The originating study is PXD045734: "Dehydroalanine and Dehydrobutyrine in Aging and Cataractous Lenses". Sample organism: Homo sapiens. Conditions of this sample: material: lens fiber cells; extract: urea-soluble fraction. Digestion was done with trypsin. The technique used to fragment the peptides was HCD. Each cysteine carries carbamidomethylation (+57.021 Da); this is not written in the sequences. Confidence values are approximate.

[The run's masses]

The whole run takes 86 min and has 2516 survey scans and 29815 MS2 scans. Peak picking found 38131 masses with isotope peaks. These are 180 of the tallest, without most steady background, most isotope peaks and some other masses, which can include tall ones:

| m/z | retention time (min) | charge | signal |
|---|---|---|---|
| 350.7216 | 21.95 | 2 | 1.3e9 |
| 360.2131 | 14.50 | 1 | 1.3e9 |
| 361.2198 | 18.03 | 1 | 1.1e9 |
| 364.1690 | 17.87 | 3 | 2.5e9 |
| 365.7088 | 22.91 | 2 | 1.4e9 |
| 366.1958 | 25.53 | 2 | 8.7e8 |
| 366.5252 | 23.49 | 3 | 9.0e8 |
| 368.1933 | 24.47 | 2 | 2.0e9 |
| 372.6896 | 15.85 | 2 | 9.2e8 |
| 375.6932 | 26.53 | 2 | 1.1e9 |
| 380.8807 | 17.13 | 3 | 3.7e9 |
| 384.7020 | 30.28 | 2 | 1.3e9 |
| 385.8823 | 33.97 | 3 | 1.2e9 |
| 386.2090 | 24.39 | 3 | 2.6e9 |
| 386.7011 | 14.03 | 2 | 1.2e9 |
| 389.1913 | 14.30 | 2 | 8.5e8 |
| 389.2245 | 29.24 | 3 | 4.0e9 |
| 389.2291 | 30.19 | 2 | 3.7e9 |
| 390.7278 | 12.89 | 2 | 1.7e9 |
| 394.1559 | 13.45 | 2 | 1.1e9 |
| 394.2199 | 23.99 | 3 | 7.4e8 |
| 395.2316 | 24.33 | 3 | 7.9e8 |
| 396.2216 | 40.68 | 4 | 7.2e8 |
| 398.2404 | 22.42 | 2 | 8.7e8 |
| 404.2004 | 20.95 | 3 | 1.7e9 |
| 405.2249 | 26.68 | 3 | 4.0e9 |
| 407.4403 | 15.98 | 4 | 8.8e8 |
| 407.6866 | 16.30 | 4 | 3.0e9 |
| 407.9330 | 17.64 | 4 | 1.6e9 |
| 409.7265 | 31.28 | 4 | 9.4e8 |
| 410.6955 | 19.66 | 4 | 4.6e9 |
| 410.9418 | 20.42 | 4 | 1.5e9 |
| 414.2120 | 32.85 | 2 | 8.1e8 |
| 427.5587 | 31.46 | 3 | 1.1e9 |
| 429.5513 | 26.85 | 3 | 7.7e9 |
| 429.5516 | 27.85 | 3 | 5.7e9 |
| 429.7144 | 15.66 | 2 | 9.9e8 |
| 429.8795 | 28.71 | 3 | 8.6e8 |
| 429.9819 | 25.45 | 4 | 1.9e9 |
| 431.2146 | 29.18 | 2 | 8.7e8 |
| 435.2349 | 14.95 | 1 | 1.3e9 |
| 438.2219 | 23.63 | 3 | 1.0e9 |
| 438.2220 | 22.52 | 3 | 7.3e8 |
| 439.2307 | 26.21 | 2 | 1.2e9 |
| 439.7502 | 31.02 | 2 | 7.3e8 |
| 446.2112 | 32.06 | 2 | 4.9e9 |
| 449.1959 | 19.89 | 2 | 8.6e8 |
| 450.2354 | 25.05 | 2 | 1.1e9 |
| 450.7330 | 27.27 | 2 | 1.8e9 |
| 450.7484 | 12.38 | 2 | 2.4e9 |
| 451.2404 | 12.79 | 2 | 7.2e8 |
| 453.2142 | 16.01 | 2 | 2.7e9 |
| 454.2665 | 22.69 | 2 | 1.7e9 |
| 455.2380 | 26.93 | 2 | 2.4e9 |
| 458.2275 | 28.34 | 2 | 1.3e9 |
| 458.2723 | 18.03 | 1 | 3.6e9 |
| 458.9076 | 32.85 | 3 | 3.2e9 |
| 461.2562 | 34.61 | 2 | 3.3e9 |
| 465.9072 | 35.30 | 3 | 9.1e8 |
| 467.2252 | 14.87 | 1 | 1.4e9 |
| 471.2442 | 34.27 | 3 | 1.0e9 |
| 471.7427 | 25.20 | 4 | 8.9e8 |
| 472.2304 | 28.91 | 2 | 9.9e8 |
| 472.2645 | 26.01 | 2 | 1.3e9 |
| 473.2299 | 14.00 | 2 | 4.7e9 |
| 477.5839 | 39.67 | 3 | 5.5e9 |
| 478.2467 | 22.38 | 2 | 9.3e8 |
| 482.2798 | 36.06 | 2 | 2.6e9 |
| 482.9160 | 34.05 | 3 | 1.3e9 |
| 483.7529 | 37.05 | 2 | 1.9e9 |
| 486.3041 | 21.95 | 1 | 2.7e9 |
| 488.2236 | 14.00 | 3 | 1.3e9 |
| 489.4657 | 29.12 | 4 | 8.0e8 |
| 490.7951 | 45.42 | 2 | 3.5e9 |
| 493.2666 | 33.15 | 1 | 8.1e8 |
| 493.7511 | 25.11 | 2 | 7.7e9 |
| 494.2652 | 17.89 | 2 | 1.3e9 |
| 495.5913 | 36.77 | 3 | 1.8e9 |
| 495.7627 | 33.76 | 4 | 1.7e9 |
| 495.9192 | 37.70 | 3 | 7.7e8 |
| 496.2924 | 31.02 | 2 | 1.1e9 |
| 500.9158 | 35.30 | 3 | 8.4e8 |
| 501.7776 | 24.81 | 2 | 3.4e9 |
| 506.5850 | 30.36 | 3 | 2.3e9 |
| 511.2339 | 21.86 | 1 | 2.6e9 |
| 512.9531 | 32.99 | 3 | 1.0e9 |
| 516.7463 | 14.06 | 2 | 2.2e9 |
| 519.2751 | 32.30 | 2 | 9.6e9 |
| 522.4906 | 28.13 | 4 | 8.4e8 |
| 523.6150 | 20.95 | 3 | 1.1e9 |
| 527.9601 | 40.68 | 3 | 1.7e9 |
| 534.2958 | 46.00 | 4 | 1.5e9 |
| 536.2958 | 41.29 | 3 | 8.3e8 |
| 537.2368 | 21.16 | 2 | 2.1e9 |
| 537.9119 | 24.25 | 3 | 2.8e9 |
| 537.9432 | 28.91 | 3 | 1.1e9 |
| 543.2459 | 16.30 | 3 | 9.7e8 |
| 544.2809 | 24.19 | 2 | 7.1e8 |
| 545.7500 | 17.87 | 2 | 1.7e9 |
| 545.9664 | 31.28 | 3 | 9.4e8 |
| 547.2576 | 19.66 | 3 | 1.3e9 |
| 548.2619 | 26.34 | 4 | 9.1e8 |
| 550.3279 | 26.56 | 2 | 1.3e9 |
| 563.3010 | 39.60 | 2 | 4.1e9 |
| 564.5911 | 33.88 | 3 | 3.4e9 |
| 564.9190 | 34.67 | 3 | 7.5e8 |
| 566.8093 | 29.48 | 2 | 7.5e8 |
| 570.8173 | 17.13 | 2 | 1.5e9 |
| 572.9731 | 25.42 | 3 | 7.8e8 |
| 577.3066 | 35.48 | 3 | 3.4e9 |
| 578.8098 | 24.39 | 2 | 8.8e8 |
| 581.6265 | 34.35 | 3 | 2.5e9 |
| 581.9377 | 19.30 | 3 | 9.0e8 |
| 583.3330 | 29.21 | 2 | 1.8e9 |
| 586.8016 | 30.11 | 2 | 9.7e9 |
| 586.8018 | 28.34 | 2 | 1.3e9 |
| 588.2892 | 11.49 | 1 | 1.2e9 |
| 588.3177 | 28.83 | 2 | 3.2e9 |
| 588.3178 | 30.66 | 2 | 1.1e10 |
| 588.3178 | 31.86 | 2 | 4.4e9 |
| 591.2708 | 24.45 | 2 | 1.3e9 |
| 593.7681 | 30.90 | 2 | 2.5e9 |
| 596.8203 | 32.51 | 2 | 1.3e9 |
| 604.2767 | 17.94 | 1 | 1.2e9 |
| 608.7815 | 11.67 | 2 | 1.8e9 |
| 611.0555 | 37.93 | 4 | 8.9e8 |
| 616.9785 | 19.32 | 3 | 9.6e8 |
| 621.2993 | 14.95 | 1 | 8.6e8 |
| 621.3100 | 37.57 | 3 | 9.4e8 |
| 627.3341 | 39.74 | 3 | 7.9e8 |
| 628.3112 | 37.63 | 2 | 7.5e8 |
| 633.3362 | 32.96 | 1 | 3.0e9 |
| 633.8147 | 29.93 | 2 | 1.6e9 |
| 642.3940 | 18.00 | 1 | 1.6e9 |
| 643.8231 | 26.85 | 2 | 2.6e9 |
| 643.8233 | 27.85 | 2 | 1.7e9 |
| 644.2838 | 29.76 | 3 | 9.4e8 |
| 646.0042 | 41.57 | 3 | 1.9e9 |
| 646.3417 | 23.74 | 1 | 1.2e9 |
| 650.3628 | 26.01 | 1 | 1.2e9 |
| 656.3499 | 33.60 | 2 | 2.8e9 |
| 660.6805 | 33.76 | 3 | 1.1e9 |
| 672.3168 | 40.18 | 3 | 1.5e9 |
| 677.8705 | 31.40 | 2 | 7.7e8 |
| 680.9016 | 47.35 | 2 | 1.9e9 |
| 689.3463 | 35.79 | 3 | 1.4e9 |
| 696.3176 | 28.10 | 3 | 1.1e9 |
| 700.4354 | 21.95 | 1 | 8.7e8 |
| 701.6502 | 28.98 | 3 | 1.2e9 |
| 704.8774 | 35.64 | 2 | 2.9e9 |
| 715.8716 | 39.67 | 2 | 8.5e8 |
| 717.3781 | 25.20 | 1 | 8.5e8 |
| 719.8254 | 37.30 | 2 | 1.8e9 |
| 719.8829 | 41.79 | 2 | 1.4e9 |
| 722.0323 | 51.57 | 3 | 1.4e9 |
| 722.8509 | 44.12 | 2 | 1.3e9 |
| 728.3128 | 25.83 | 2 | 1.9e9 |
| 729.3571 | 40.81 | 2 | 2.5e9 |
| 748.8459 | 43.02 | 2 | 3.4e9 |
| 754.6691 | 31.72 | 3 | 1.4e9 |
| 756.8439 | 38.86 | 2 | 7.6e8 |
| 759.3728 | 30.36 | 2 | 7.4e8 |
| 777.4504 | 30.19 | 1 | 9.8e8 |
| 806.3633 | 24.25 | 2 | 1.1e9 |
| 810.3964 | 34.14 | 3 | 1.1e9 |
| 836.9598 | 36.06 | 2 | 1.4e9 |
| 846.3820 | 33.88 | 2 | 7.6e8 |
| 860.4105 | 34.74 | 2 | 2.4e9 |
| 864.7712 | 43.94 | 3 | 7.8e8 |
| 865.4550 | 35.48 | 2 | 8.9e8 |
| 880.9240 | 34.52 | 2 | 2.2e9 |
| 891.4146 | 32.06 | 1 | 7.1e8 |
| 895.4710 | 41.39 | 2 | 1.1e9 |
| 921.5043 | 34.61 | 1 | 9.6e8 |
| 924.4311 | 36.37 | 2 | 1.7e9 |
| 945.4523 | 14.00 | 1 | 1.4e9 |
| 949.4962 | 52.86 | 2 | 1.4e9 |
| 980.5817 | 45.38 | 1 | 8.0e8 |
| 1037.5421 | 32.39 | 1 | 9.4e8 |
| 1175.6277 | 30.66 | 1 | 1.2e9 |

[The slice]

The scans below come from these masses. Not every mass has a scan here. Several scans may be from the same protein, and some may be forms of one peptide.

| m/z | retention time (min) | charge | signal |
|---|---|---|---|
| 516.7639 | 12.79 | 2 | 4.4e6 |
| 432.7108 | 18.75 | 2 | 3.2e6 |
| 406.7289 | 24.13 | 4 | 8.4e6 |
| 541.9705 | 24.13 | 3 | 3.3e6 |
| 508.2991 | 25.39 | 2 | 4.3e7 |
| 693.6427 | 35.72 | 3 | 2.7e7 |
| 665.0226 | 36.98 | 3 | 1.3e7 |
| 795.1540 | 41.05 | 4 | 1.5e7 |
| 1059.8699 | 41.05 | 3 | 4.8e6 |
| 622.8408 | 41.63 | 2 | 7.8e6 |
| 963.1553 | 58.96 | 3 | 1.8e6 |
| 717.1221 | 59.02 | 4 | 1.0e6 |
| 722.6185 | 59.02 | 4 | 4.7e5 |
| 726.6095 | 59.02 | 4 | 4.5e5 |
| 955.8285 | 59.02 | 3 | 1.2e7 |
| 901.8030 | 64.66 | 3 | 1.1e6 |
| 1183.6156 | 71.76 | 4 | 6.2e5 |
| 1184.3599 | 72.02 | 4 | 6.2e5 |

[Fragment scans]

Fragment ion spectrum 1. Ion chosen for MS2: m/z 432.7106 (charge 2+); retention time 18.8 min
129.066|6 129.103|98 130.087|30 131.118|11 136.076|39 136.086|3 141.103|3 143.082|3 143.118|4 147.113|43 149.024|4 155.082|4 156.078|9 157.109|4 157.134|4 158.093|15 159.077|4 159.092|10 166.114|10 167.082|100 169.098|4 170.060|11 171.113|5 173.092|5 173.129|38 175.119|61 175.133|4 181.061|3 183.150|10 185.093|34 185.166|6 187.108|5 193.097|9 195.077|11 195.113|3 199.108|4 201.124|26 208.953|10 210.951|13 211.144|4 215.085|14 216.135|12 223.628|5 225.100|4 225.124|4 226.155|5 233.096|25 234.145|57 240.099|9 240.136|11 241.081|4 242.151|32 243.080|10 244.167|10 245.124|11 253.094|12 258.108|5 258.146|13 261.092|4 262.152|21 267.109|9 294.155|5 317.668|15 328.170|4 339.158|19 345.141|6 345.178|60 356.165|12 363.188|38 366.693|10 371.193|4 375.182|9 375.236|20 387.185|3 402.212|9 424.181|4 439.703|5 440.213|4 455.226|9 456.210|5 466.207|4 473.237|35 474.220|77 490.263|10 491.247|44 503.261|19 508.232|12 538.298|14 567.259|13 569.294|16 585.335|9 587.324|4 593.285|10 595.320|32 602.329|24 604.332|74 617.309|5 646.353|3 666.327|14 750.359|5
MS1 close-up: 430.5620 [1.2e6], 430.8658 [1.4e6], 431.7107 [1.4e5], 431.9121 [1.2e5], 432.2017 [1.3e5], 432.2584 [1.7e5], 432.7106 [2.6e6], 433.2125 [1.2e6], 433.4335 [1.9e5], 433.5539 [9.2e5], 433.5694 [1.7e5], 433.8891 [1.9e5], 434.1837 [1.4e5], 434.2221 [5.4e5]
Candidate: EMLQQ[+0.9840]SK (confident)
What each peak is: 129.10 y1-18; 130.09 y1-17; 147.11 y1; 216.14 y2-18; 233.10 a2; 234.15 y2; 243.08 b2-18; 261.09 b2; 294.16 y5-17^2; 345.14 int(QQ[+0.9840]S); 345.18 y3-18; 356.17 b3-18; 363.19 y3; 371.19 int(LQQ[+0.9840]); 473.24 y4-18; 474.22 y4-17; 491.25 y4; 604.33 y5

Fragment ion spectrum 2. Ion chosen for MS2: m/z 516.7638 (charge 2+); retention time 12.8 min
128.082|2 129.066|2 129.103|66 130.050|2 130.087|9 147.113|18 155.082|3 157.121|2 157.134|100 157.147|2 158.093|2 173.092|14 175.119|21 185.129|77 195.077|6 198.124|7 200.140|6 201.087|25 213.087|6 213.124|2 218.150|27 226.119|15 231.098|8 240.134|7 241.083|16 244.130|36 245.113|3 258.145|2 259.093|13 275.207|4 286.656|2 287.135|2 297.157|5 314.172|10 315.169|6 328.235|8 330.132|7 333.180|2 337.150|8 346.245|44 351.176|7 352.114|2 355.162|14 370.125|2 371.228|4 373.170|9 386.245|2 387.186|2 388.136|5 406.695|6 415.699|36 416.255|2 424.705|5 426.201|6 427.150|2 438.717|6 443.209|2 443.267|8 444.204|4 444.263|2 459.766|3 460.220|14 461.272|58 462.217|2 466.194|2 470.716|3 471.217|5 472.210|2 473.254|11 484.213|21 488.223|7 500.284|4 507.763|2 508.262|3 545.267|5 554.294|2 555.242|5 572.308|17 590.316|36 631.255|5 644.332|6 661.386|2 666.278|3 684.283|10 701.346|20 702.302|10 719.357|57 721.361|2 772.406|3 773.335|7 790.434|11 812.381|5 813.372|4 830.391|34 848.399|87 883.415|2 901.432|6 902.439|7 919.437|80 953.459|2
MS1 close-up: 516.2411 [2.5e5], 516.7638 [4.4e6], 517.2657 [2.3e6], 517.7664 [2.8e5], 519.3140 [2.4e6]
Candidate: LAEEEN[+0.9840]KAK (confident)
What each peak is: 129.10 y1-18; 130.09 y1-17; 147.11 y1; 157.13 a2; 173.09 int(AE-28); 185.13 b2; 200.14 y2-18; 201.09 int(AE); 218.15 y2; 231.10 int(EE-28); 241.08 int(EE-18); 244.13 int(N[+0.9840]K); 259.09 int(EE); 286.66 y5-18^2; 314.17 b3; 315.17 int(N[+0.9840]KA); 328.24 y3-18; 330.13 int(AEE); 346.25 y3; 351.18 y6-18^2; 355.16 int(EN[+0.9840]K-18); 370.13 int(EEE-18); 373.17 int(EN[+0.9840]K); 388.14 int(EEE); 415.70 y7-18^2; 424.71 y7^2; 460.22 y8^2; 461.27 y4; 507.76 precursor-18^2; 572.31 y5-18; 590.32 y5; 701.35 y6-18; 719.36 y6; 830.39 y7-18; 848.40 y7; 901.43 y8-18; 919.44 y8

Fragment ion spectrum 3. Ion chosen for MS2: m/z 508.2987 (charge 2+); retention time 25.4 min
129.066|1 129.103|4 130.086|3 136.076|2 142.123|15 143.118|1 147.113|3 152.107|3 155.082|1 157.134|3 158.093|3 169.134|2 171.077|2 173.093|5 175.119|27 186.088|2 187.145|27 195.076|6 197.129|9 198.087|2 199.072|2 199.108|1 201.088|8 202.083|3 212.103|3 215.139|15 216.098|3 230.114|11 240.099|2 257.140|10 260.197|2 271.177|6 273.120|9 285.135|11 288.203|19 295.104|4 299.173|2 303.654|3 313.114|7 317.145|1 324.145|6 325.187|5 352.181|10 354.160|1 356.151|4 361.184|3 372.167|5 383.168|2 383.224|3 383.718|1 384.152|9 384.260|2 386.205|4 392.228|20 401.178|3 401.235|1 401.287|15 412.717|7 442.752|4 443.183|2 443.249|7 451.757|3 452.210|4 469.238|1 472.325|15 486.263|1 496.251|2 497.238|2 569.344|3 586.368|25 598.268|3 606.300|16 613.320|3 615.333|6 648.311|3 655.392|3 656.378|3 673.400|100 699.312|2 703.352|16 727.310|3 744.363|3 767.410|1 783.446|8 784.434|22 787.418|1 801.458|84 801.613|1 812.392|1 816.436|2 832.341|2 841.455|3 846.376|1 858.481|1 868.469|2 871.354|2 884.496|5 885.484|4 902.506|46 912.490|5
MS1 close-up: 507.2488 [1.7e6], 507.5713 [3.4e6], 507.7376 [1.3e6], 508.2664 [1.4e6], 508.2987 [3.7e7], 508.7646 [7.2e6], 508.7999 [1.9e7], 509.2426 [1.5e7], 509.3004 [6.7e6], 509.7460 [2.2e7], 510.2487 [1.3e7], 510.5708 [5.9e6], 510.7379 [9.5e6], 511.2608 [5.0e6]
Candidate: ITQSNAILR (confident)
What each peak is: 158.09 y1-17; 175.12 y1; 186.09 int(NA); 187.15 a2; 197.13 b2-18; 198.09 int(QS-18); 202.08 int(SN); 212.10 int(TQ-18); 215.14 b2; 216.10 int(QS); 230.11 int(TQ); 271.18 y2-17; 273.12 int(SNA); 288.20 y2; 299.17 int(NAI); 317.15 int(TQS); 325.19 b3-18; 384.26 y3-17; 386.21 int(SNAI); 392.23 y7-18^2; 401.18 int(QSNA); 401.24 y7^2; 401.29 y3; 442.75 y8-18^2; 451.76 y8^2; 472.33 y4; 569.34 y5-17; 586.37 y5; 655.39 y6-18; 656.38 y6-17; 673.40 y6; 783.45 y7-18; 784.43 y7-17; 801.46 y7; 884.50 y8-18; 885.48 y8-17; 902.51 y8

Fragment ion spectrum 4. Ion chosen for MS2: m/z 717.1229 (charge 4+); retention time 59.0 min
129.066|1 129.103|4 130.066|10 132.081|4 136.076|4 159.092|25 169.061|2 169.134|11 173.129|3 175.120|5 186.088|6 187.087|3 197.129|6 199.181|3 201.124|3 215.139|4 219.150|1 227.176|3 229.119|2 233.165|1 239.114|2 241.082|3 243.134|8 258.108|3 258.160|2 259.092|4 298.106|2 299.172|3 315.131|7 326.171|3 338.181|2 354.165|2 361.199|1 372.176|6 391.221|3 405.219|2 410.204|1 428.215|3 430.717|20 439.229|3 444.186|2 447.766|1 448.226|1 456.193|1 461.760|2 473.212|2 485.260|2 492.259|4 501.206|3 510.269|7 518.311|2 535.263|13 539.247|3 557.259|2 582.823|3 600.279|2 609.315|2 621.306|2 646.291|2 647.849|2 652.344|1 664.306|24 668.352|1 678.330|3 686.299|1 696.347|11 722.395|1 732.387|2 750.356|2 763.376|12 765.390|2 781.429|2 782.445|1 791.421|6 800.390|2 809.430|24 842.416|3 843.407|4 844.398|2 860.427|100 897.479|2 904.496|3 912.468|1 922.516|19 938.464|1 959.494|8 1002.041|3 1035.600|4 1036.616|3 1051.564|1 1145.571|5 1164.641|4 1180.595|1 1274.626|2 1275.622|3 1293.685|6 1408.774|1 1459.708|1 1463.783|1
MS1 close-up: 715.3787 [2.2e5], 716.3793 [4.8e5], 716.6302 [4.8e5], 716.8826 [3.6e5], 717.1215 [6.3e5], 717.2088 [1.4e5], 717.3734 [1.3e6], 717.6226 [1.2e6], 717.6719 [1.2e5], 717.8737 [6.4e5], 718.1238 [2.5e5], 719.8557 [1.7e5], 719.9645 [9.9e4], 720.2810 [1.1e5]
Candidate: SIHTAWLILEELGQEWVPVESSWR (confident)
What each peak is: 159.09 W immonium; 169.13 int(VP-28); 173.13 a2; 175.12 y1; 186.09 int(GQ); 197.13 int(VP); 199.18 int(LI-28); 201.12 b2; 215.14 int(LE-28); 227.18 int(LI); 229.12 int(VE); 239.11 int(HT); 241.08 int(EE-18); 243.13 int(LE); 258.11 int(QE); 259.09 int(EE); 299.17 int(LGQ); 315.13 int(GQE); 326.17 int(PVE); 338.18 b3; 354.17 int(LEE-18); 361.20 y2; 372.18 int(LEE); 405.22 b7^2; 428.22 int(ELGQ); 430.72 y7^2; 439.23 b4; 444.19 int(QEW); 448.23 y3; 461.76 b8^2; 485.26 int(ILEE); 492.26 b5-18; 501.21 int(GQEW); 510.27 b5; 518.31 b9^2; 535.26 y4; 582.82 b10^2; 646.29 y5-18; 664.31 y5; 668.35 a6; 678.33 b6-18; 696.35 b6; 763.38 y6; 791.42 b7-18; 809.43 b7; 842.42 y7-18; 843.41 y7-17; 860.43 y7; 904.50 b8-18; 922.52 b8; 959.49 y8; 1035.60 b9; 1145.57 y9; 1164.64 b10; 1274.63 y10; 1275.62 y10 isotope; 1293.69 b11; 1459.71 y12; 1463.78 b13

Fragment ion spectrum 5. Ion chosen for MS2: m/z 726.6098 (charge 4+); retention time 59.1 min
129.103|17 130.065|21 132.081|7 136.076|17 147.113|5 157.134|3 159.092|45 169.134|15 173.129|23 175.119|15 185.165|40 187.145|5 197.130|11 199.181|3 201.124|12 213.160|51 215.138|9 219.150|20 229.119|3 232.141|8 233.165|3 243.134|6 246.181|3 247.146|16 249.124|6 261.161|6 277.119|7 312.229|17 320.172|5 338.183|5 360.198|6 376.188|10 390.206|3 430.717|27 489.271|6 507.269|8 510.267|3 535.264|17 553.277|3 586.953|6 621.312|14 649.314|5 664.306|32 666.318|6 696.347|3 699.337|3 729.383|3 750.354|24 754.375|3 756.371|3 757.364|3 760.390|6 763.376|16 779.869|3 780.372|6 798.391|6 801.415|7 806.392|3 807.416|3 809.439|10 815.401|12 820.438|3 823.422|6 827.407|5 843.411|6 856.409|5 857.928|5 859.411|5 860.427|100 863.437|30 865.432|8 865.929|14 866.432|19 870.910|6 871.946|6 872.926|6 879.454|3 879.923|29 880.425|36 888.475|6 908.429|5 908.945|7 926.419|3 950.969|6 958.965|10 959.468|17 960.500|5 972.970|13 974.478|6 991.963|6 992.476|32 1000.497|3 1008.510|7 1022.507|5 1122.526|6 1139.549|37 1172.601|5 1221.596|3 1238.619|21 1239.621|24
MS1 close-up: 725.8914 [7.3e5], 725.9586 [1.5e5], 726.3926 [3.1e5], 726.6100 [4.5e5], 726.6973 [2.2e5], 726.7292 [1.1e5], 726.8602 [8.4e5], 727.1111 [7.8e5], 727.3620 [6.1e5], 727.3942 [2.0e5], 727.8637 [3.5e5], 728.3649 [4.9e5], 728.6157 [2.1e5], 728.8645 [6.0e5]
Against scan 4, the neutral mass is about 37.95 Da heavier. Shared peaks include scan 4's b6, b7, y1, y4, y5, y6, y7 and y7^2.
Candidate: SIHTAWLILEELGQEWVPVESSWR and a potassium ion in place of a proton (+37.956 Da), position not fixed by the fragments (probable)
What each peak is: 159.09 W immonium; 173.13 a2; 175.12 y1; 201.12 b2; 320.17 b3-18; 338.18 b3; 430.72 y7^2; 510.27 b5; 535.26 y4; 664.31 y5; 666.32 b11^2; 696.35 b6; 763.38 y6; 809.44 b7; 815.40 b14^2; 860.43 y7; 879.92 b15^2; 880.43 b15^2 isotope; 972.97 b16^2; 1022.51 b17^2

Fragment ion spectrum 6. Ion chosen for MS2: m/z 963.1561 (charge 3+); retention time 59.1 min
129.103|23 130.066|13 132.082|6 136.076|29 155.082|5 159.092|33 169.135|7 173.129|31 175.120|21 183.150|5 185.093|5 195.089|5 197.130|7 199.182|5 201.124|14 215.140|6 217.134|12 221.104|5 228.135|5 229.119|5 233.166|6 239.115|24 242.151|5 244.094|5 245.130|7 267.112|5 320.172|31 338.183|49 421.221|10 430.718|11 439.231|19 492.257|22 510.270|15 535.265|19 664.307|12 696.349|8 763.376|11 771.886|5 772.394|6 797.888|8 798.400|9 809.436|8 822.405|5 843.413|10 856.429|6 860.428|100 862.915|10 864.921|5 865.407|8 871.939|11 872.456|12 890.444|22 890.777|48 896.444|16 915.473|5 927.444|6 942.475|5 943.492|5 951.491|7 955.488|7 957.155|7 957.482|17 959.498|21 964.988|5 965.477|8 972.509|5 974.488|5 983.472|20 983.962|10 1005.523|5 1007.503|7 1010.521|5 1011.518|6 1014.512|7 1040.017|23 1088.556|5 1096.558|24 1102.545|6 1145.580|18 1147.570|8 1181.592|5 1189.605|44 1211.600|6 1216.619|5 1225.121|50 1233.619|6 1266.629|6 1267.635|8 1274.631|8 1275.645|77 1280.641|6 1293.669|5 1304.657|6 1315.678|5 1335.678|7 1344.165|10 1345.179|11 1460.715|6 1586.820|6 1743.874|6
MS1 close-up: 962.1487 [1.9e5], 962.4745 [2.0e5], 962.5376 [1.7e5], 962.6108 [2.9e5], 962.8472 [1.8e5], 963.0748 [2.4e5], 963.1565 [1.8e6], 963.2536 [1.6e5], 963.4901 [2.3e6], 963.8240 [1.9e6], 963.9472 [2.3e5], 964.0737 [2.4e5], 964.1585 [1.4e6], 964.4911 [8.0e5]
Compared with scan 4, this peptide measures about 21.98 Da heavier. The peaks in common include scan 4's y4, y5, y6, y7, y7^2, y8, y9 and y10. Moved by the same mass: scan 4's b11 to 1315.68.
Candidate: SIHTAWLILEELGQEWVPVESSWR with a sodium ion in place of a proton (+21.982 Da); the site is not settled (probable)
What each peak is: 159.09 W immonium; 169.14 int(VP-28); 173.13 a2; 175.12 y1; 197.13 int(VP); 201.12 b2; 221.10 int(HT-18); 229.12 int(VE); 239.12 int(HT); 320.17 b3-18; 338.18 b3; 421.22 b4-18; 430.72 y7^2; 439.23 b4; 492.26 b5-18; 510.27 b5; 535.27 y4; 664.31 y5; 696.35 b6; 763.38 y6; 809.44 b7; 843.41 y7-17; 860.43 y7; 871.94 b15^2; 896.44 y22^3; 942.48 y8-17; 957.16 precursor-18^3; 957.48 precursor-17^3; 959.50 y8; 964.99 b16^2; 983.47 y16^2; 1005.52 b17-18^2; 1014.51 b17^2; 1040.02 y17^2; 1096.56 y18^2; 1145.58 y9; 1189.61 y19^2; 1211.60 b21-18^2; 1225.12 y20^2; 1266.63 y21-18^2; 1274.63 y10; 1275.65 y21^2; 1315.68 b11; 1344.17 y22^2

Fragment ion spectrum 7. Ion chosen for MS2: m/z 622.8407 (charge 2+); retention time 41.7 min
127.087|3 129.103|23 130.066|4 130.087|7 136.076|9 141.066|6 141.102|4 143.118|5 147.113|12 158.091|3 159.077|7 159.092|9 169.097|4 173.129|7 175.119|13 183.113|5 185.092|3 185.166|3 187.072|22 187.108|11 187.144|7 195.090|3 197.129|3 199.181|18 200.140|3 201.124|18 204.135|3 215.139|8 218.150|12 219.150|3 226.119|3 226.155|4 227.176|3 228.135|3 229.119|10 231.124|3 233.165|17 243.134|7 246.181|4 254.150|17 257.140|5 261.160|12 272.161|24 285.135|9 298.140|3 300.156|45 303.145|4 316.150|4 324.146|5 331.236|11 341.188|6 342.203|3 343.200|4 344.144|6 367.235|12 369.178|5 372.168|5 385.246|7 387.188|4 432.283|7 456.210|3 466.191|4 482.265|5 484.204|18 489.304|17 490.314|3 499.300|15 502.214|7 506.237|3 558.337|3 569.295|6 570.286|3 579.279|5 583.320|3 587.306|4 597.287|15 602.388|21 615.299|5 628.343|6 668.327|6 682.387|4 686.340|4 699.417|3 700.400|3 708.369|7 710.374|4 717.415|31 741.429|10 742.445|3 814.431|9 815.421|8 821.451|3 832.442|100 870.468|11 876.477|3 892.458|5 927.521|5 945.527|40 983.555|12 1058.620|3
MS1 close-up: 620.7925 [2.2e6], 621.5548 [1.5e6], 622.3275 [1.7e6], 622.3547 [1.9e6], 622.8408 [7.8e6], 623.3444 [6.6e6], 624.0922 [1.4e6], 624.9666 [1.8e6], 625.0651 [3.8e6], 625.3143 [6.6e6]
Candidate: ADLIN[+0.9840]N[+0.9840]LGTIAK (confident)
What each peak is: 129.10 y1-18; 130.09 y1-17; 147.11 y1; 159.08 a2; 187.07 b2; 187.14 int(TI-28); 197.13 int(TI-18); 199.18 int(LI-28); 200.14 y2-18; 201.12 y2-17; 215.14 int(TI); 218.15 y2; 227.18 int(LI); 229.12 int(DL); 272.16 a3; 300.16 b3; 331.24 y3; 342.20 int(DLI); 343.20 int(GTIA); 344.14 int(IN[+0.9840]N[+0.9840]); 385.25 int(LGTI); 387.19 int(N[+0.9840]LGT); 432.28 y4; 489.30 y5; 602.39 y6; 717.42 y7; 814.43 y8-18; 815.42 y8-17; 832.44 y8; 927.52 y9-18; 945.53 y9; 1058.62 y10

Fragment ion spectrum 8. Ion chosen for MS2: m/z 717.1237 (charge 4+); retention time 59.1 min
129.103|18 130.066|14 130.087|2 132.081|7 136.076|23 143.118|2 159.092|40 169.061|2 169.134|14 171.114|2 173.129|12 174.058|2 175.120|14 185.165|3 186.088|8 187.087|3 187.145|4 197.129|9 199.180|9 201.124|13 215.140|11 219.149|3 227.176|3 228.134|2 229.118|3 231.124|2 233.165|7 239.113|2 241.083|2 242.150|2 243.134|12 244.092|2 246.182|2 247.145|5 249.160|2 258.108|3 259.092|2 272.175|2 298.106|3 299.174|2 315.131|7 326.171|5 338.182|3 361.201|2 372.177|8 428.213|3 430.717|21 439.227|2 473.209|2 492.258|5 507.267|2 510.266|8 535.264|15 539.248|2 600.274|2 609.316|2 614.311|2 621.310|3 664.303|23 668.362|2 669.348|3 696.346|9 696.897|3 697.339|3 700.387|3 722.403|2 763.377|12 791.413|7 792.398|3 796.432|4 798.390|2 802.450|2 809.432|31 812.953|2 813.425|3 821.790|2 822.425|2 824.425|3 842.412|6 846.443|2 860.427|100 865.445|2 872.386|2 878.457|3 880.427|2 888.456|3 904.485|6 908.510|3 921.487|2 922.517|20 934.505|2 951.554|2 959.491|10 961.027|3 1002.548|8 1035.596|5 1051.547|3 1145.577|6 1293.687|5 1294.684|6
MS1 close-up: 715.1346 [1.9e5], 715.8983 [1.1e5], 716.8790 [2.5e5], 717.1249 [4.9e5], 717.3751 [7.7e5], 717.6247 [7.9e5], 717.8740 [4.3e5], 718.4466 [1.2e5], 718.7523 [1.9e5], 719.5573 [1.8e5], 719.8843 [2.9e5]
Same precursor as scan 4 and at about the same time. Shared peaks include that scan's y2, y4, y5, y6, y7, y7^2, y8 and y9.
Candidate: SIHTAWLILEELGQEWVPVESSWR (confident)
What each peak is: 143.12 int(LG-28); 159.09 W immonium; 169.13 int(VP-28); 171.11 int(LG); 173.13 a2; 175.12 y1; 186.09 int(GQ); 197.13 int(VP); 199.18 int(LI-28); 201.12 b2; 215.14 int(LE-28); 227.18 int(LI); 229.12 int(VE); 239.11 int(HT); 241.08 int(EE-18); 243.13 int(LE); 258.11 int(QE); 259.09 int(EE); 299.17 int(LGQ); 315.13 int(GQE); 326.17 int(PVE); 338.18 b3; 361.20 y2; 372.18 int(LEE); 428.21 int(ELGQ); 430.72 y7^2; 439.23 b4; 492.26 b5-18; 510.27 b5; 535.26 y4; 664.30 y5; 696.35 b6; 763.38 y6; 791.41 b7-18; 796.43 b14^2; 809.43 b7; 842.41 y7-18; 860.43 y7; 922.52 b8; 959.49 y8; 1035.60 b9; 1145.58 y9; 1293.69 b11; 1294.68 b11 isotope

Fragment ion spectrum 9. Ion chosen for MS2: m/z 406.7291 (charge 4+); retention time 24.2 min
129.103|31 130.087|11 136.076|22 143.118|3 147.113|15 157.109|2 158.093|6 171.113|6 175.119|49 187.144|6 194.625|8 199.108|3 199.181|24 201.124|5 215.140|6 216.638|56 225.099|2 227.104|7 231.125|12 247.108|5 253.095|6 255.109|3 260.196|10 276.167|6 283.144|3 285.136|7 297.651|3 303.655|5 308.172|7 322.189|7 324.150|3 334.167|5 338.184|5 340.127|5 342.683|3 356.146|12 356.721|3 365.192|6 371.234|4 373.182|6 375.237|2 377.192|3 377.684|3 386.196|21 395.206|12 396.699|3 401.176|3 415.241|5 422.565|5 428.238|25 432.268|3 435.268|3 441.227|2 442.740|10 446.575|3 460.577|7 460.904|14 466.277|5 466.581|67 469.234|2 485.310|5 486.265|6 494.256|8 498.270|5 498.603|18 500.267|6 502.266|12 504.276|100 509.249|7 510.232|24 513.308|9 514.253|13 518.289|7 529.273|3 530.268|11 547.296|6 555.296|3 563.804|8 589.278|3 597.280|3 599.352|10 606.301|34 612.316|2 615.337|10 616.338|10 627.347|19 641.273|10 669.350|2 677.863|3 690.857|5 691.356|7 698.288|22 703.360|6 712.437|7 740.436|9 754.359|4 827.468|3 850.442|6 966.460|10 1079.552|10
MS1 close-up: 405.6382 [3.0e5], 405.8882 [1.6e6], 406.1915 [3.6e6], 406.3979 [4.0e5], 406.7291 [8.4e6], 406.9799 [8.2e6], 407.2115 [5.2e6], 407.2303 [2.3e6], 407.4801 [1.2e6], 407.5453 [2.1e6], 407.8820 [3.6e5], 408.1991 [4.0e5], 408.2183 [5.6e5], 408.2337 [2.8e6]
Candidate: LIDREIISHDTRR (confident)
What each peak is: 157.11 y1-18; 158.09 y1-17; 175.12 y1; 199.18 a2; 201.12 int(IS); 216.64 y3^2; 225.10 int(SH); 253.10 int(HD); 334.17 y5-17^2; 338.18 int(ISH); 340.13 int(SHD); 342.68 y5^2; 373.18 int(DTR); 377.19 y6-18^2; 377.68 y6-17^2; 386.20 y6^2; 401.18 int(DRE); 415.24 y3-17; 428.24 y10^3; 432.27 y3; 442.74 y7^2; 466.58 y11^3; 504.28 y12^3; 530.27 y4-17; 547.30 y4; 555.30 y9-17^2; 563.80 y9^2; 599.35 a5; 627.35 b5; 690.86 y11-17^2; 691.36 y11-17^2 isotope; 712.44 a6; 740.44 b6; 754.36 y6-17

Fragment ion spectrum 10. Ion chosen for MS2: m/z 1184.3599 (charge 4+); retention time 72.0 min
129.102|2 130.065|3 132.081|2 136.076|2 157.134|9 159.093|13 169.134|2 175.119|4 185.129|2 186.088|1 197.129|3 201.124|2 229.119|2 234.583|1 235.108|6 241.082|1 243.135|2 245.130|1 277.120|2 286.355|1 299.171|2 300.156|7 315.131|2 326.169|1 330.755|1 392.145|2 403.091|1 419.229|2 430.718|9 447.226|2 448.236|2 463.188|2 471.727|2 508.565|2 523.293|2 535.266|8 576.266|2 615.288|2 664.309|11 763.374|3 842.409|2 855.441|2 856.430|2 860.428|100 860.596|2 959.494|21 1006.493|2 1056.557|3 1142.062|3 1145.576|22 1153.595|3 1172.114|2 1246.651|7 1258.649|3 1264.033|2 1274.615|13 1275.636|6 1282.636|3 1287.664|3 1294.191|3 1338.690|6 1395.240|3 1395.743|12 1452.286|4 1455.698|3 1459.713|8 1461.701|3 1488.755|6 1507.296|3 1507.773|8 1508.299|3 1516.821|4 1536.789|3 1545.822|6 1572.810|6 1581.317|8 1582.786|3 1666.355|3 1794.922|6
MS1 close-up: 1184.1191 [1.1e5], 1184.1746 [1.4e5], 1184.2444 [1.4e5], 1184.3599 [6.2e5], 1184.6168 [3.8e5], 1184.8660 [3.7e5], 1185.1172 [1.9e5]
Candidate: ALN[+0.9840]FEFDLVFTSVLNRSIHTAWLILEELGQEWVPVESSWR with an M+2 precursor (probable)
What each peak is: 157.13 a2; 159.09 W immonium; 169.13 int(VP-28); 175.12 y1; 185.13 b2; 186.09 int(GQ); 197.13 int(VP); 201.12 int(SI); 229.12 int(LN[+0.9840]); 243.14 int(LE); 277.12 int(FE); 299.17 int(LGQ); 300.16 b3; 315.13 int(GQE); 392.15 int(N[+0.9840]FE); 419.23 a4; 430.72 y7^2; 447.23 b4; 448.24 y3; 535.27 y4; 576.27 b5; 664.31 y5; 763.37 y6; 842.41 y7-18; 860.43 y7; 959.49 y8; 1145.58 y9; 1153.60 b20^2; 1258.65 b32^3; 1274.62 y10; 1338.69 b23^2; 1395.24 b24^2; 1395.74 b24^2 isotope; 1459.71 y12; 1507.30 b26-18^2; 1507.77 b26-17^2

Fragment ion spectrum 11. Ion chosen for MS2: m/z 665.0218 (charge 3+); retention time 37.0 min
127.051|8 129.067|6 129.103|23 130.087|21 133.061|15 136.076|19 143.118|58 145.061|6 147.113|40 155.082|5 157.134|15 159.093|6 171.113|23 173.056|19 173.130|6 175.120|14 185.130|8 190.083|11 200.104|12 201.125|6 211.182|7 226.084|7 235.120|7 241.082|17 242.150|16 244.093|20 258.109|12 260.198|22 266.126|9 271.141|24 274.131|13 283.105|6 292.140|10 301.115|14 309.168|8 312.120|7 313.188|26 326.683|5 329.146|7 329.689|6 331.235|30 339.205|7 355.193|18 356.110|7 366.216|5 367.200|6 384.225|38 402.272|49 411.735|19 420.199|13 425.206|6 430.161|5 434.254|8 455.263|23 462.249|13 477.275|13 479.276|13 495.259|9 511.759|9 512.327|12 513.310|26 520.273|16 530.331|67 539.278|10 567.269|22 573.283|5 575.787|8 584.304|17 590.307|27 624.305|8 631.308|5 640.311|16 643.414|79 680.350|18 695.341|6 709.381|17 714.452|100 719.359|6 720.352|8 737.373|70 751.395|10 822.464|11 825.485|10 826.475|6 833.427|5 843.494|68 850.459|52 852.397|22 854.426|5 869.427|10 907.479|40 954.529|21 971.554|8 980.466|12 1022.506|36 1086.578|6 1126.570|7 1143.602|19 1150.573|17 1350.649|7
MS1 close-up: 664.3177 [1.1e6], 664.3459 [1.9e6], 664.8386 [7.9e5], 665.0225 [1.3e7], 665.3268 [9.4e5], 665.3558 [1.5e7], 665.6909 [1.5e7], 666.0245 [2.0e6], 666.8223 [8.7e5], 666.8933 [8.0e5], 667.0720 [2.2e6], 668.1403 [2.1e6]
Candidate: AVGPHQFLGDQEAIQAAIK (confident)
What each peak is: 129.10 y1-18; 130.09 y1-17; 143.12 a2; 145.06 int(GD-28); 147.11 y1; 155.08 int(GP); 157.13 int(AI-28); 171.11 b2; 173.06 int(GD); 185.13 int(AI); 200.10 int(QA); 235.12 int(PH); 242.15 int(IQ); 244.09 int(DQ); 258.11 int(QE); 260.20 y2; 266.13 int(HQ); 271.14 int(QAA); 292.14 int(GPH); 301.12 int(GDQ); 313.19 int(AIQ); 329.15 int(QEA); 331.24 y3; 384.23 int(AIQA); 402.27 y4; 420.20 int(GPHQ); 430.16 int(GDQE); 434.25 a5; 462.25 b5; 477.28 y9-18^2; 511.76 b10^2; 513.31 y5-17; 530.33 y5; 567.27 b11-17^2; 573.28 b6-17; 575.79 b11^2; 590.31 b6; 631.31 b12-18^2; 640.31 b12^2; 643.41 y6; 680.35 int(PHQFLG); 709.38 a7; 714.45 y7; 719.36 b7-18; 720.35 b7-17; 737.37 b7; 822.46 a8; 825.49 y8-18; 826.48 y8-17; 833.43 b8-17; 843.49 y8; 850.46 b8; 907.48 b9; 954.53 y9-17; 971.55 y9; 1022.51 b10; 1086.58 y10; 1126.57 y11-17; 1143.60 y11; 1150.57 b11; 1350.65 b13

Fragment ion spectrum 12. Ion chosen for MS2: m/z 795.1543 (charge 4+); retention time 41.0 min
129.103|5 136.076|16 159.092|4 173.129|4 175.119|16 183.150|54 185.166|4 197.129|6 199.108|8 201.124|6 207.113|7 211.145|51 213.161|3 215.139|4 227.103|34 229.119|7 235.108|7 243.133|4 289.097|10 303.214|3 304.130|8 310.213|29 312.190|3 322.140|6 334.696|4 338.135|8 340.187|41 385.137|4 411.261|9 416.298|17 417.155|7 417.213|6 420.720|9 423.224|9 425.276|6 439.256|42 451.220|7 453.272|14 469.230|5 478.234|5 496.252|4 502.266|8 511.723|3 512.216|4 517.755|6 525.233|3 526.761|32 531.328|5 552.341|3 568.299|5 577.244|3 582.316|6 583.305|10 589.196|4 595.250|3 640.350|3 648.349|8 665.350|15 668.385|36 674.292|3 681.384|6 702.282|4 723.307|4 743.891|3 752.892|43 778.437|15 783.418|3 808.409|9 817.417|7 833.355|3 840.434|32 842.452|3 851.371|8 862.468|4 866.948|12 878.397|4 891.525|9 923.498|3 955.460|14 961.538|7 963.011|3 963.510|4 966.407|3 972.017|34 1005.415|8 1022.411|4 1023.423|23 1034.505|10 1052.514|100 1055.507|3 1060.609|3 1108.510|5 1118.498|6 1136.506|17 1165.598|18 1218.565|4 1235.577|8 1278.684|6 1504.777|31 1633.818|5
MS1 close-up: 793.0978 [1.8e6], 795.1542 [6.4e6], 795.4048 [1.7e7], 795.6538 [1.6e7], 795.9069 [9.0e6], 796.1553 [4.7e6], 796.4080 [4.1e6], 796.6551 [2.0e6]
Candidate: YASICQQN[+0.9840]GIVPIVEPEILPDGDHDLKR (probable)
What each peak is: 136.08 Y immonium; 173.13 int(SI-28); 175.12 y1; 183.15 int(PI-28); 185.17 int(IV-28); 197.13 int(VP); 199.11 int(EP-28); 201.12 int(SI); 207.11 a2; 211.15 int(PI); 213.16 int(IV); 215.14 int(EI-28); 227.10 int(EP); 229.12 int(VE); 235.11 b2; 243.13 int(EI); 289.10 int(CQ); 303.21 y2; 304.13 b3-18; 310.21 int(IVP); 322.14 b3; 334.70 y5^2; 340.19 int(PEI); 385.14 int(PDGD); 416.30 y3; 417.16 int(CQQ); 417.21 b4-18; 420.72 y7^2; 439.26 int(PIVE); 453.27 int(PEIL); 469.23 y8-18^2; 478.23 y8^2; 502.27 y13^3; 517.76 y9-18^2; 526.76 y9^2; 531.33 y4; 577.24 b5-18; 583.31 y10^2; 595.25 b5; 648.35 y17^3; 665.35 int(PIVEPE); 668.39 y5; 743.89 y13-18^2; 752.89 y13^2; 783.42 y6; 808.41 y14-18^2; 817.42 y14^2; 833.36 b7-18; 840.43 y7; 851.37 b7; 866.95 y15^2; 923.50 y16^2; 955.46 y8; 963.01 y17-18^2; 963.51 y17-17^2; 966.41 b8; 972.02 y17^2; 1005.42 b9-18; 1023.42 b9; 1034.51 y9-18; 1052.51 y9; 1108.51 a10; 1118.50 b10-18; 1136.51 b10; 1165.60 y10; 1235.58 b11; 1278.68 y11; 1504.78 y13; 1633.82 y14

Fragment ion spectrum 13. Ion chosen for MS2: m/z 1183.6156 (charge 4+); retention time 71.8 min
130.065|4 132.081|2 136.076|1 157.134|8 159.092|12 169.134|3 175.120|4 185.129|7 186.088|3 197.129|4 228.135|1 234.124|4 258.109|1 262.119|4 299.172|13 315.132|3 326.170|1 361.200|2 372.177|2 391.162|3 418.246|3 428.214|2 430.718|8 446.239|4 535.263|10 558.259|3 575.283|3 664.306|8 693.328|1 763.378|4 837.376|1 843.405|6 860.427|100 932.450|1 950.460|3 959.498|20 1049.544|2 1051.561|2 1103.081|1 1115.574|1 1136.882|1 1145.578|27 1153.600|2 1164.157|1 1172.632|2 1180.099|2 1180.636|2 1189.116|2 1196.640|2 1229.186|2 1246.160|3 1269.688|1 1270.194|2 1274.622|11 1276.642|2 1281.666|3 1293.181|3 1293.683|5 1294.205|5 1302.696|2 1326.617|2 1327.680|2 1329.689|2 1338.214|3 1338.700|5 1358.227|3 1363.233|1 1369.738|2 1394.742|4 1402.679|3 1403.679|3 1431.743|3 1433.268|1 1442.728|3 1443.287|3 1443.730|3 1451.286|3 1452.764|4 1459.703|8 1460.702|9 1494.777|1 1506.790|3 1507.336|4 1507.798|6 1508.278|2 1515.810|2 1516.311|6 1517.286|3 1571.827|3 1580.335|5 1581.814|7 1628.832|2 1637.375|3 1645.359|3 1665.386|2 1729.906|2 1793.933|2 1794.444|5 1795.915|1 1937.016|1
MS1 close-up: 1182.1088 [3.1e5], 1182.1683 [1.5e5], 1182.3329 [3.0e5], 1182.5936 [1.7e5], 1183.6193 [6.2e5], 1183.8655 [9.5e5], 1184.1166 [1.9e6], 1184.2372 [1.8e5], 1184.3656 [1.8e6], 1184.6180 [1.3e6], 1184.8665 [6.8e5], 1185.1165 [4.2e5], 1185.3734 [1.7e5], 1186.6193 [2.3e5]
Relative to scan 8, this peptide measures about 1865.97 Da heavier. Shared peaks include that scan's y2, y4, y5, y6, y7, y7^2, y8 and y9.
Candidate: ALNFEFDLVFTSVLNRSIHTAWLILEELGQEWVPVESSWR (confident)
What each peak is: 157.13 a2; 159.09 W immonium; 169.13 int(VP-28); 175.12 y1; 185.13 b2; 186.09 int(GQ); 197.13 int(VP); 228.14 int(LN); 234.12 int(NF-28); 258.11 int(QE); 262.12 int(NF); 299.17 b3; 315.13 int(GQE); 326.17 int(PVE); 361.20 y2; 372.18 int(LEE); 391.16 int(NFE); 418.25 a4; 428.21 int(ELGQ); 430.72 y7^2; 446.24 b4; 535.26 y4; 558.26 b5-17; 575.28 b5; 664.31 y5; 693.33 y11-17^2; 763.38 y6; 837.38 b7; 843.41 y7-17; 860.43 y7; 932.45 b8-18; 950.46 b8; 959.50 y8; 1049.54 b9; 1145.58 y9; 1180.10 b21-17^2; 1274.62 y10; 1281.67 b22^2; 1329.69 b23-17^2; 1338.21 b23^2; 1394.74 b24^2; 1402.68 y11; 1403.68 y11 isotope; 1451.29 b25^2; 1459.70 y12; 1460.70 y12 isotope; 1515.81 b26^2; 1516.31 b26^2 isotope; 1571.83 b27-17^2; 1580.34 b27^2; 1665.39 b29^2; 1793.93 b31^2; 1794.44 b31^2 isotope

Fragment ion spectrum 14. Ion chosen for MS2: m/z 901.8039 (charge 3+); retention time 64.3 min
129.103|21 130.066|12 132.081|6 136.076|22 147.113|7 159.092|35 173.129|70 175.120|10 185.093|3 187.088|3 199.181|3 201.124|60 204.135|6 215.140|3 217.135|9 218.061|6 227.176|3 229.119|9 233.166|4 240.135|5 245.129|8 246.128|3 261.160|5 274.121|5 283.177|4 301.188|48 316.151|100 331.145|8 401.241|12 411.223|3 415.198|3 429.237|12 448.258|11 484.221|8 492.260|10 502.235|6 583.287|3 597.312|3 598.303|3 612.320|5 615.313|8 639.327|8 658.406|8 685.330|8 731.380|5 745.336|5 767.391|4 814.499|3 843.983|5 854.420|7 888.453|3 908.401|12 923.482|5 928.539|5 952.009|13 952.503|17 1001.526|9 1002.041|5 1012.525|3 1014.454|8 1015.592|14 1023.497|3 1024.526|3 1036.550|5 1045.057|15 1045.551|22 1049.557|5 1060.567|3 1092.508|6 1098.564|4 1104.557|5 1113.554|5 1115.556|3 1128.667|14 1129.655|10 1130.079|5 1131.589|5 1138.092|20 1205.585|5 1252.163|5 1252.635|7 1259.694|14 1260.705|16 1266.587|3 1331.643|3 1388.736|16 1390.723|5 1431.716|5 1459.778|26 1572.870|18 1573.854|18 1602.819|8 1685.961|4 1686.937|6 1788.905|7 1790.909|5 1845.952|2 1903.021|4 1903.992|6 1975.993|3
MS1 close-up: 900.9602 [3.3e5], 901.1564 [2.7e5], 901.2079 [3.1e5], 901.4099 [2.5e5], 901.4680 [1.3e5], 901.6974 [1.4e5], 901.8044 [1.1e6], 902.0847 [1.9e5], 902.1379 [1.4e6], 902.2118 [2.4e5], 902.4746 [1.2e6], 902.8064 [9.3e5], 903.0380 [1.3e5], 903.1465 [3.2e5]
Candidate: SIDIWSVGCILAEMLSNRPIFPGK (confident)
What each peak is: 129.10 y1-18; 147.11 y1; 159.09 W immonium; 173.13 a2; 199.18 int(IL-28); 201.12 b2; 204.14 y2; 217.14 int(FP-28); 218.06 int(GC); 227.18 int(IL); 229.12 int(ID); 233.17 int(IF-28); 245.13 int(FP); 261.16 int(IF); 274.12 int(WS); 283.18 y3-18; 301.19 y3; 316.15 b3; 331.15 int(GCI); 401.24 a4; 411.22 b4-18; 415.20 int(DIW); 429.24 b4; 448.26 y4; 502.24 int(DIWS); 597.31 b5-18; 615.31 b5; 814.50 y7; 923.48 y16^2; 928.54 y8; 952.01 y17^2; 952.50 y17^2 isotope; 1001.53 y18^2; 1023.50 b18^2; 1036.55 y19-17^2; 1045.06 y19^2; 1045.55 y19^2 isotope; 1113.55 b10-18; 1128.67 y10; 1138.09 y20^2; 1252.16 y22^2; 1259.69 y11; 1260.71 y11 isotope; 1388.74 y12; 1459.78 y13; 1572.87 y14; 1685.96 y15; 1845.95 y16; 1903.02 y17

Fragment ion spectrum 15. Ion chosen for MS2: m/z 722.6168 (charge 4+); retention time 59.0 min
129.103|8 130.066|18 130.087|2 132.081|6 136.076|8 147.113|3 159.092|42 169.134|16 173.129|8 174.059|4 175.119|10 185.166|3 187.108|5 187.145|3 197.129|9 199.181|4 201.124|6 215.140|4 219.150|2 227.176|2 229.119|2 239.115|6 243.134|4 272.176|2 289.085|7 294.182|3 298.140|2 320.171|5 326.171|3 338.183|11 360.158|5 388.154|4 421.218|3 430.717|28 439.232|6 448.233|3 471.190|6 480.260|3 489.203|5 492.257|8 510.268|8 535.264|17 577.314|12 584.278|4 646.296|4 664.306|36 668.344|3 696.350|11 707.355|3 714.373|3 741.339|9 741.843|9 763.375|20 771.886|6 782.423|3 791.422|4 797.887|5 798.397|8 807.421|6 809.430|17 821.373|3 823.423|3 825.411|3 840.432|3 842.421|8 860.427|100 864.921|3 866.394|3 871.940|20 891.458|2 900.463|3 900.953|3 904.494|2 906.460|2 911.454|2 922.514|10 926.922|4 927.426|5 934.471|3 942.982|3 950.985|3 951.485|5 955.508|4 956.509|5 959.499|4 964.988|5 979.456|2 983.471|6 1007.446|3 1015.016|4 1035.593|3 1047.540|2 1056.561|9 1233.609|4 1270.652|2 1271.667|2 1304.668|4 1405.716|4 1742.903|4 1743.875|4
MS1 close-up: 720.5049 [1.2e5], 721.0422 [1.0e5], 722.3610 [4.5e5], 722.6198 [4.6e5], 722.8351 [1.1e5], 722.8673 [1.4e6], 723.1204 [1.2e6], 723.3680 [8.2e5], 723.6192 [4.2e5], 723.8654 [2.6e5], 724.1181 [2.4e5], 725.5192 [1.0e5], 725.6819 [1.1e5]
Same neutral mass and time as scan 6, whose b16^2, y4, y5, y6, y7, y7^2, y8 and y16^2 recur. So it is probably the same peptide, though this scan can't settle it alone.
Candidate: no reliable match

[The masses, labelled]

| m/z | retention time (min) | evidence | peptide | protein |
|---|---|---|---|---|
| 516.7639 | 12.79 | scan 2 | LAEEEN[+0.9840]KAK | FKBP4 |
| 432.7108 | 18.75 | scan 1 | EMLQQ[+0.9840]SK | HSP90AA1 (or a close relative) |
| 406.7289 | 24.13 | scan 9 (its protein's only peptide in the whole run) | LIDREIISHDTRR | CYB5R3 (rests on one peptide) |
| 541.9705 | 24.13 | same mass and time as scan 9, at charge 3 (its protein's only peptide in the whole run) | LIDREIISHDTRR | CYB5R3 (rests on one peptide) |
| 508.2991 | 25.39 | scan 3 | ITQSNAILR | GSTM3 (or a close relative) |
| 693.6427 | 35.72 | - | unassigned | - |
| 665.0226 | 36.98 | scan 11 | AVGPHQFLGDQEAIQAAIK | BPGM |
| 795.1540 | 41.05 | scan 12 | YASICQQN[+0.9840]GIVPIVEPEILPDGDHDLKR | ALDOA (or a close relative) |
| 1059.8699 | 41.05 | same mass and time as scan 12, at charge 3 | YASICQQN[+0.9840]GIVPIVEPEILPDGDHDLKR | ALDOA (or a close relative) |
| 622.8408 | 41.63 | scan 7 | ADLIN[+0.9840]N[+0.9840]LGTIAK | HSP90AA1 (or a close relative) |
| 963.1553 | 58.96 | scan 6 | SIHTAWLILEELGQEWVPVESSWR + a sodium ion in place of a proton (+21.982 Da) (site open) | BPGM |
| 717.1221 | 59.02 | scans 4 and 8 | SIHTAWLILEELGQEWVPVESSWR | BPGM |
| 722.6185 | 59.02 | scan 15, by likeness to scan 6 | SIHTAWLILEELGQEWVPVESSWR and a sodium ion in place of a proton (+21.982 Da), position not fixed by the fragments | BPGM |
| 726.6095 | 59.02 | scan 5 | SIHTAWLILEELGQEWVPVESSWR, carrying a potassium ion in place of a proton (+37.956 Da) at an undetermined site | BPGM |
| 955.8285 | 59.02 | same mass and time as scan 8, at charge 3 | SIHTAWLILEELGQEWVPVESSWR | BPGM |
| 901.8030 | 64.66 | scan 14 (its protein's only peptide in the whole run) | SIDIWSVGCILAEMLSNRPIFPGK | MAPK1 (or a close relative) (rests on one peptide) |
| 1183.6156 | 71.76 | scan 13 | ALNFEFDLVFTSVLNRSIHTAWLILEELGQEWVPVESSWR | BPGM |
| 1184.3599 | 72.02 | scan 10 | ALN[+0.9840]FEFDLVFTSVLNRSIHTAWLILEELGQEWVPVESSWR with an M+2 precursor | BPGM |

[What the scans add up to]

- Scans 1 and 7: 2 peptides of Heat shock protein HSP 90-alpha (HSP90AA1, P07900). These scans cover residues 101-112 and 401-407 of its 732 residues. Each could also come from a close relative.
- Scans 4, 5, 6, 8, 10, 11 and 13: 3 peptides of Bisphosphoglycerate mutase (BPGM, P07738). These scans cover residues 47-86 and 228-246 of its 259 residues.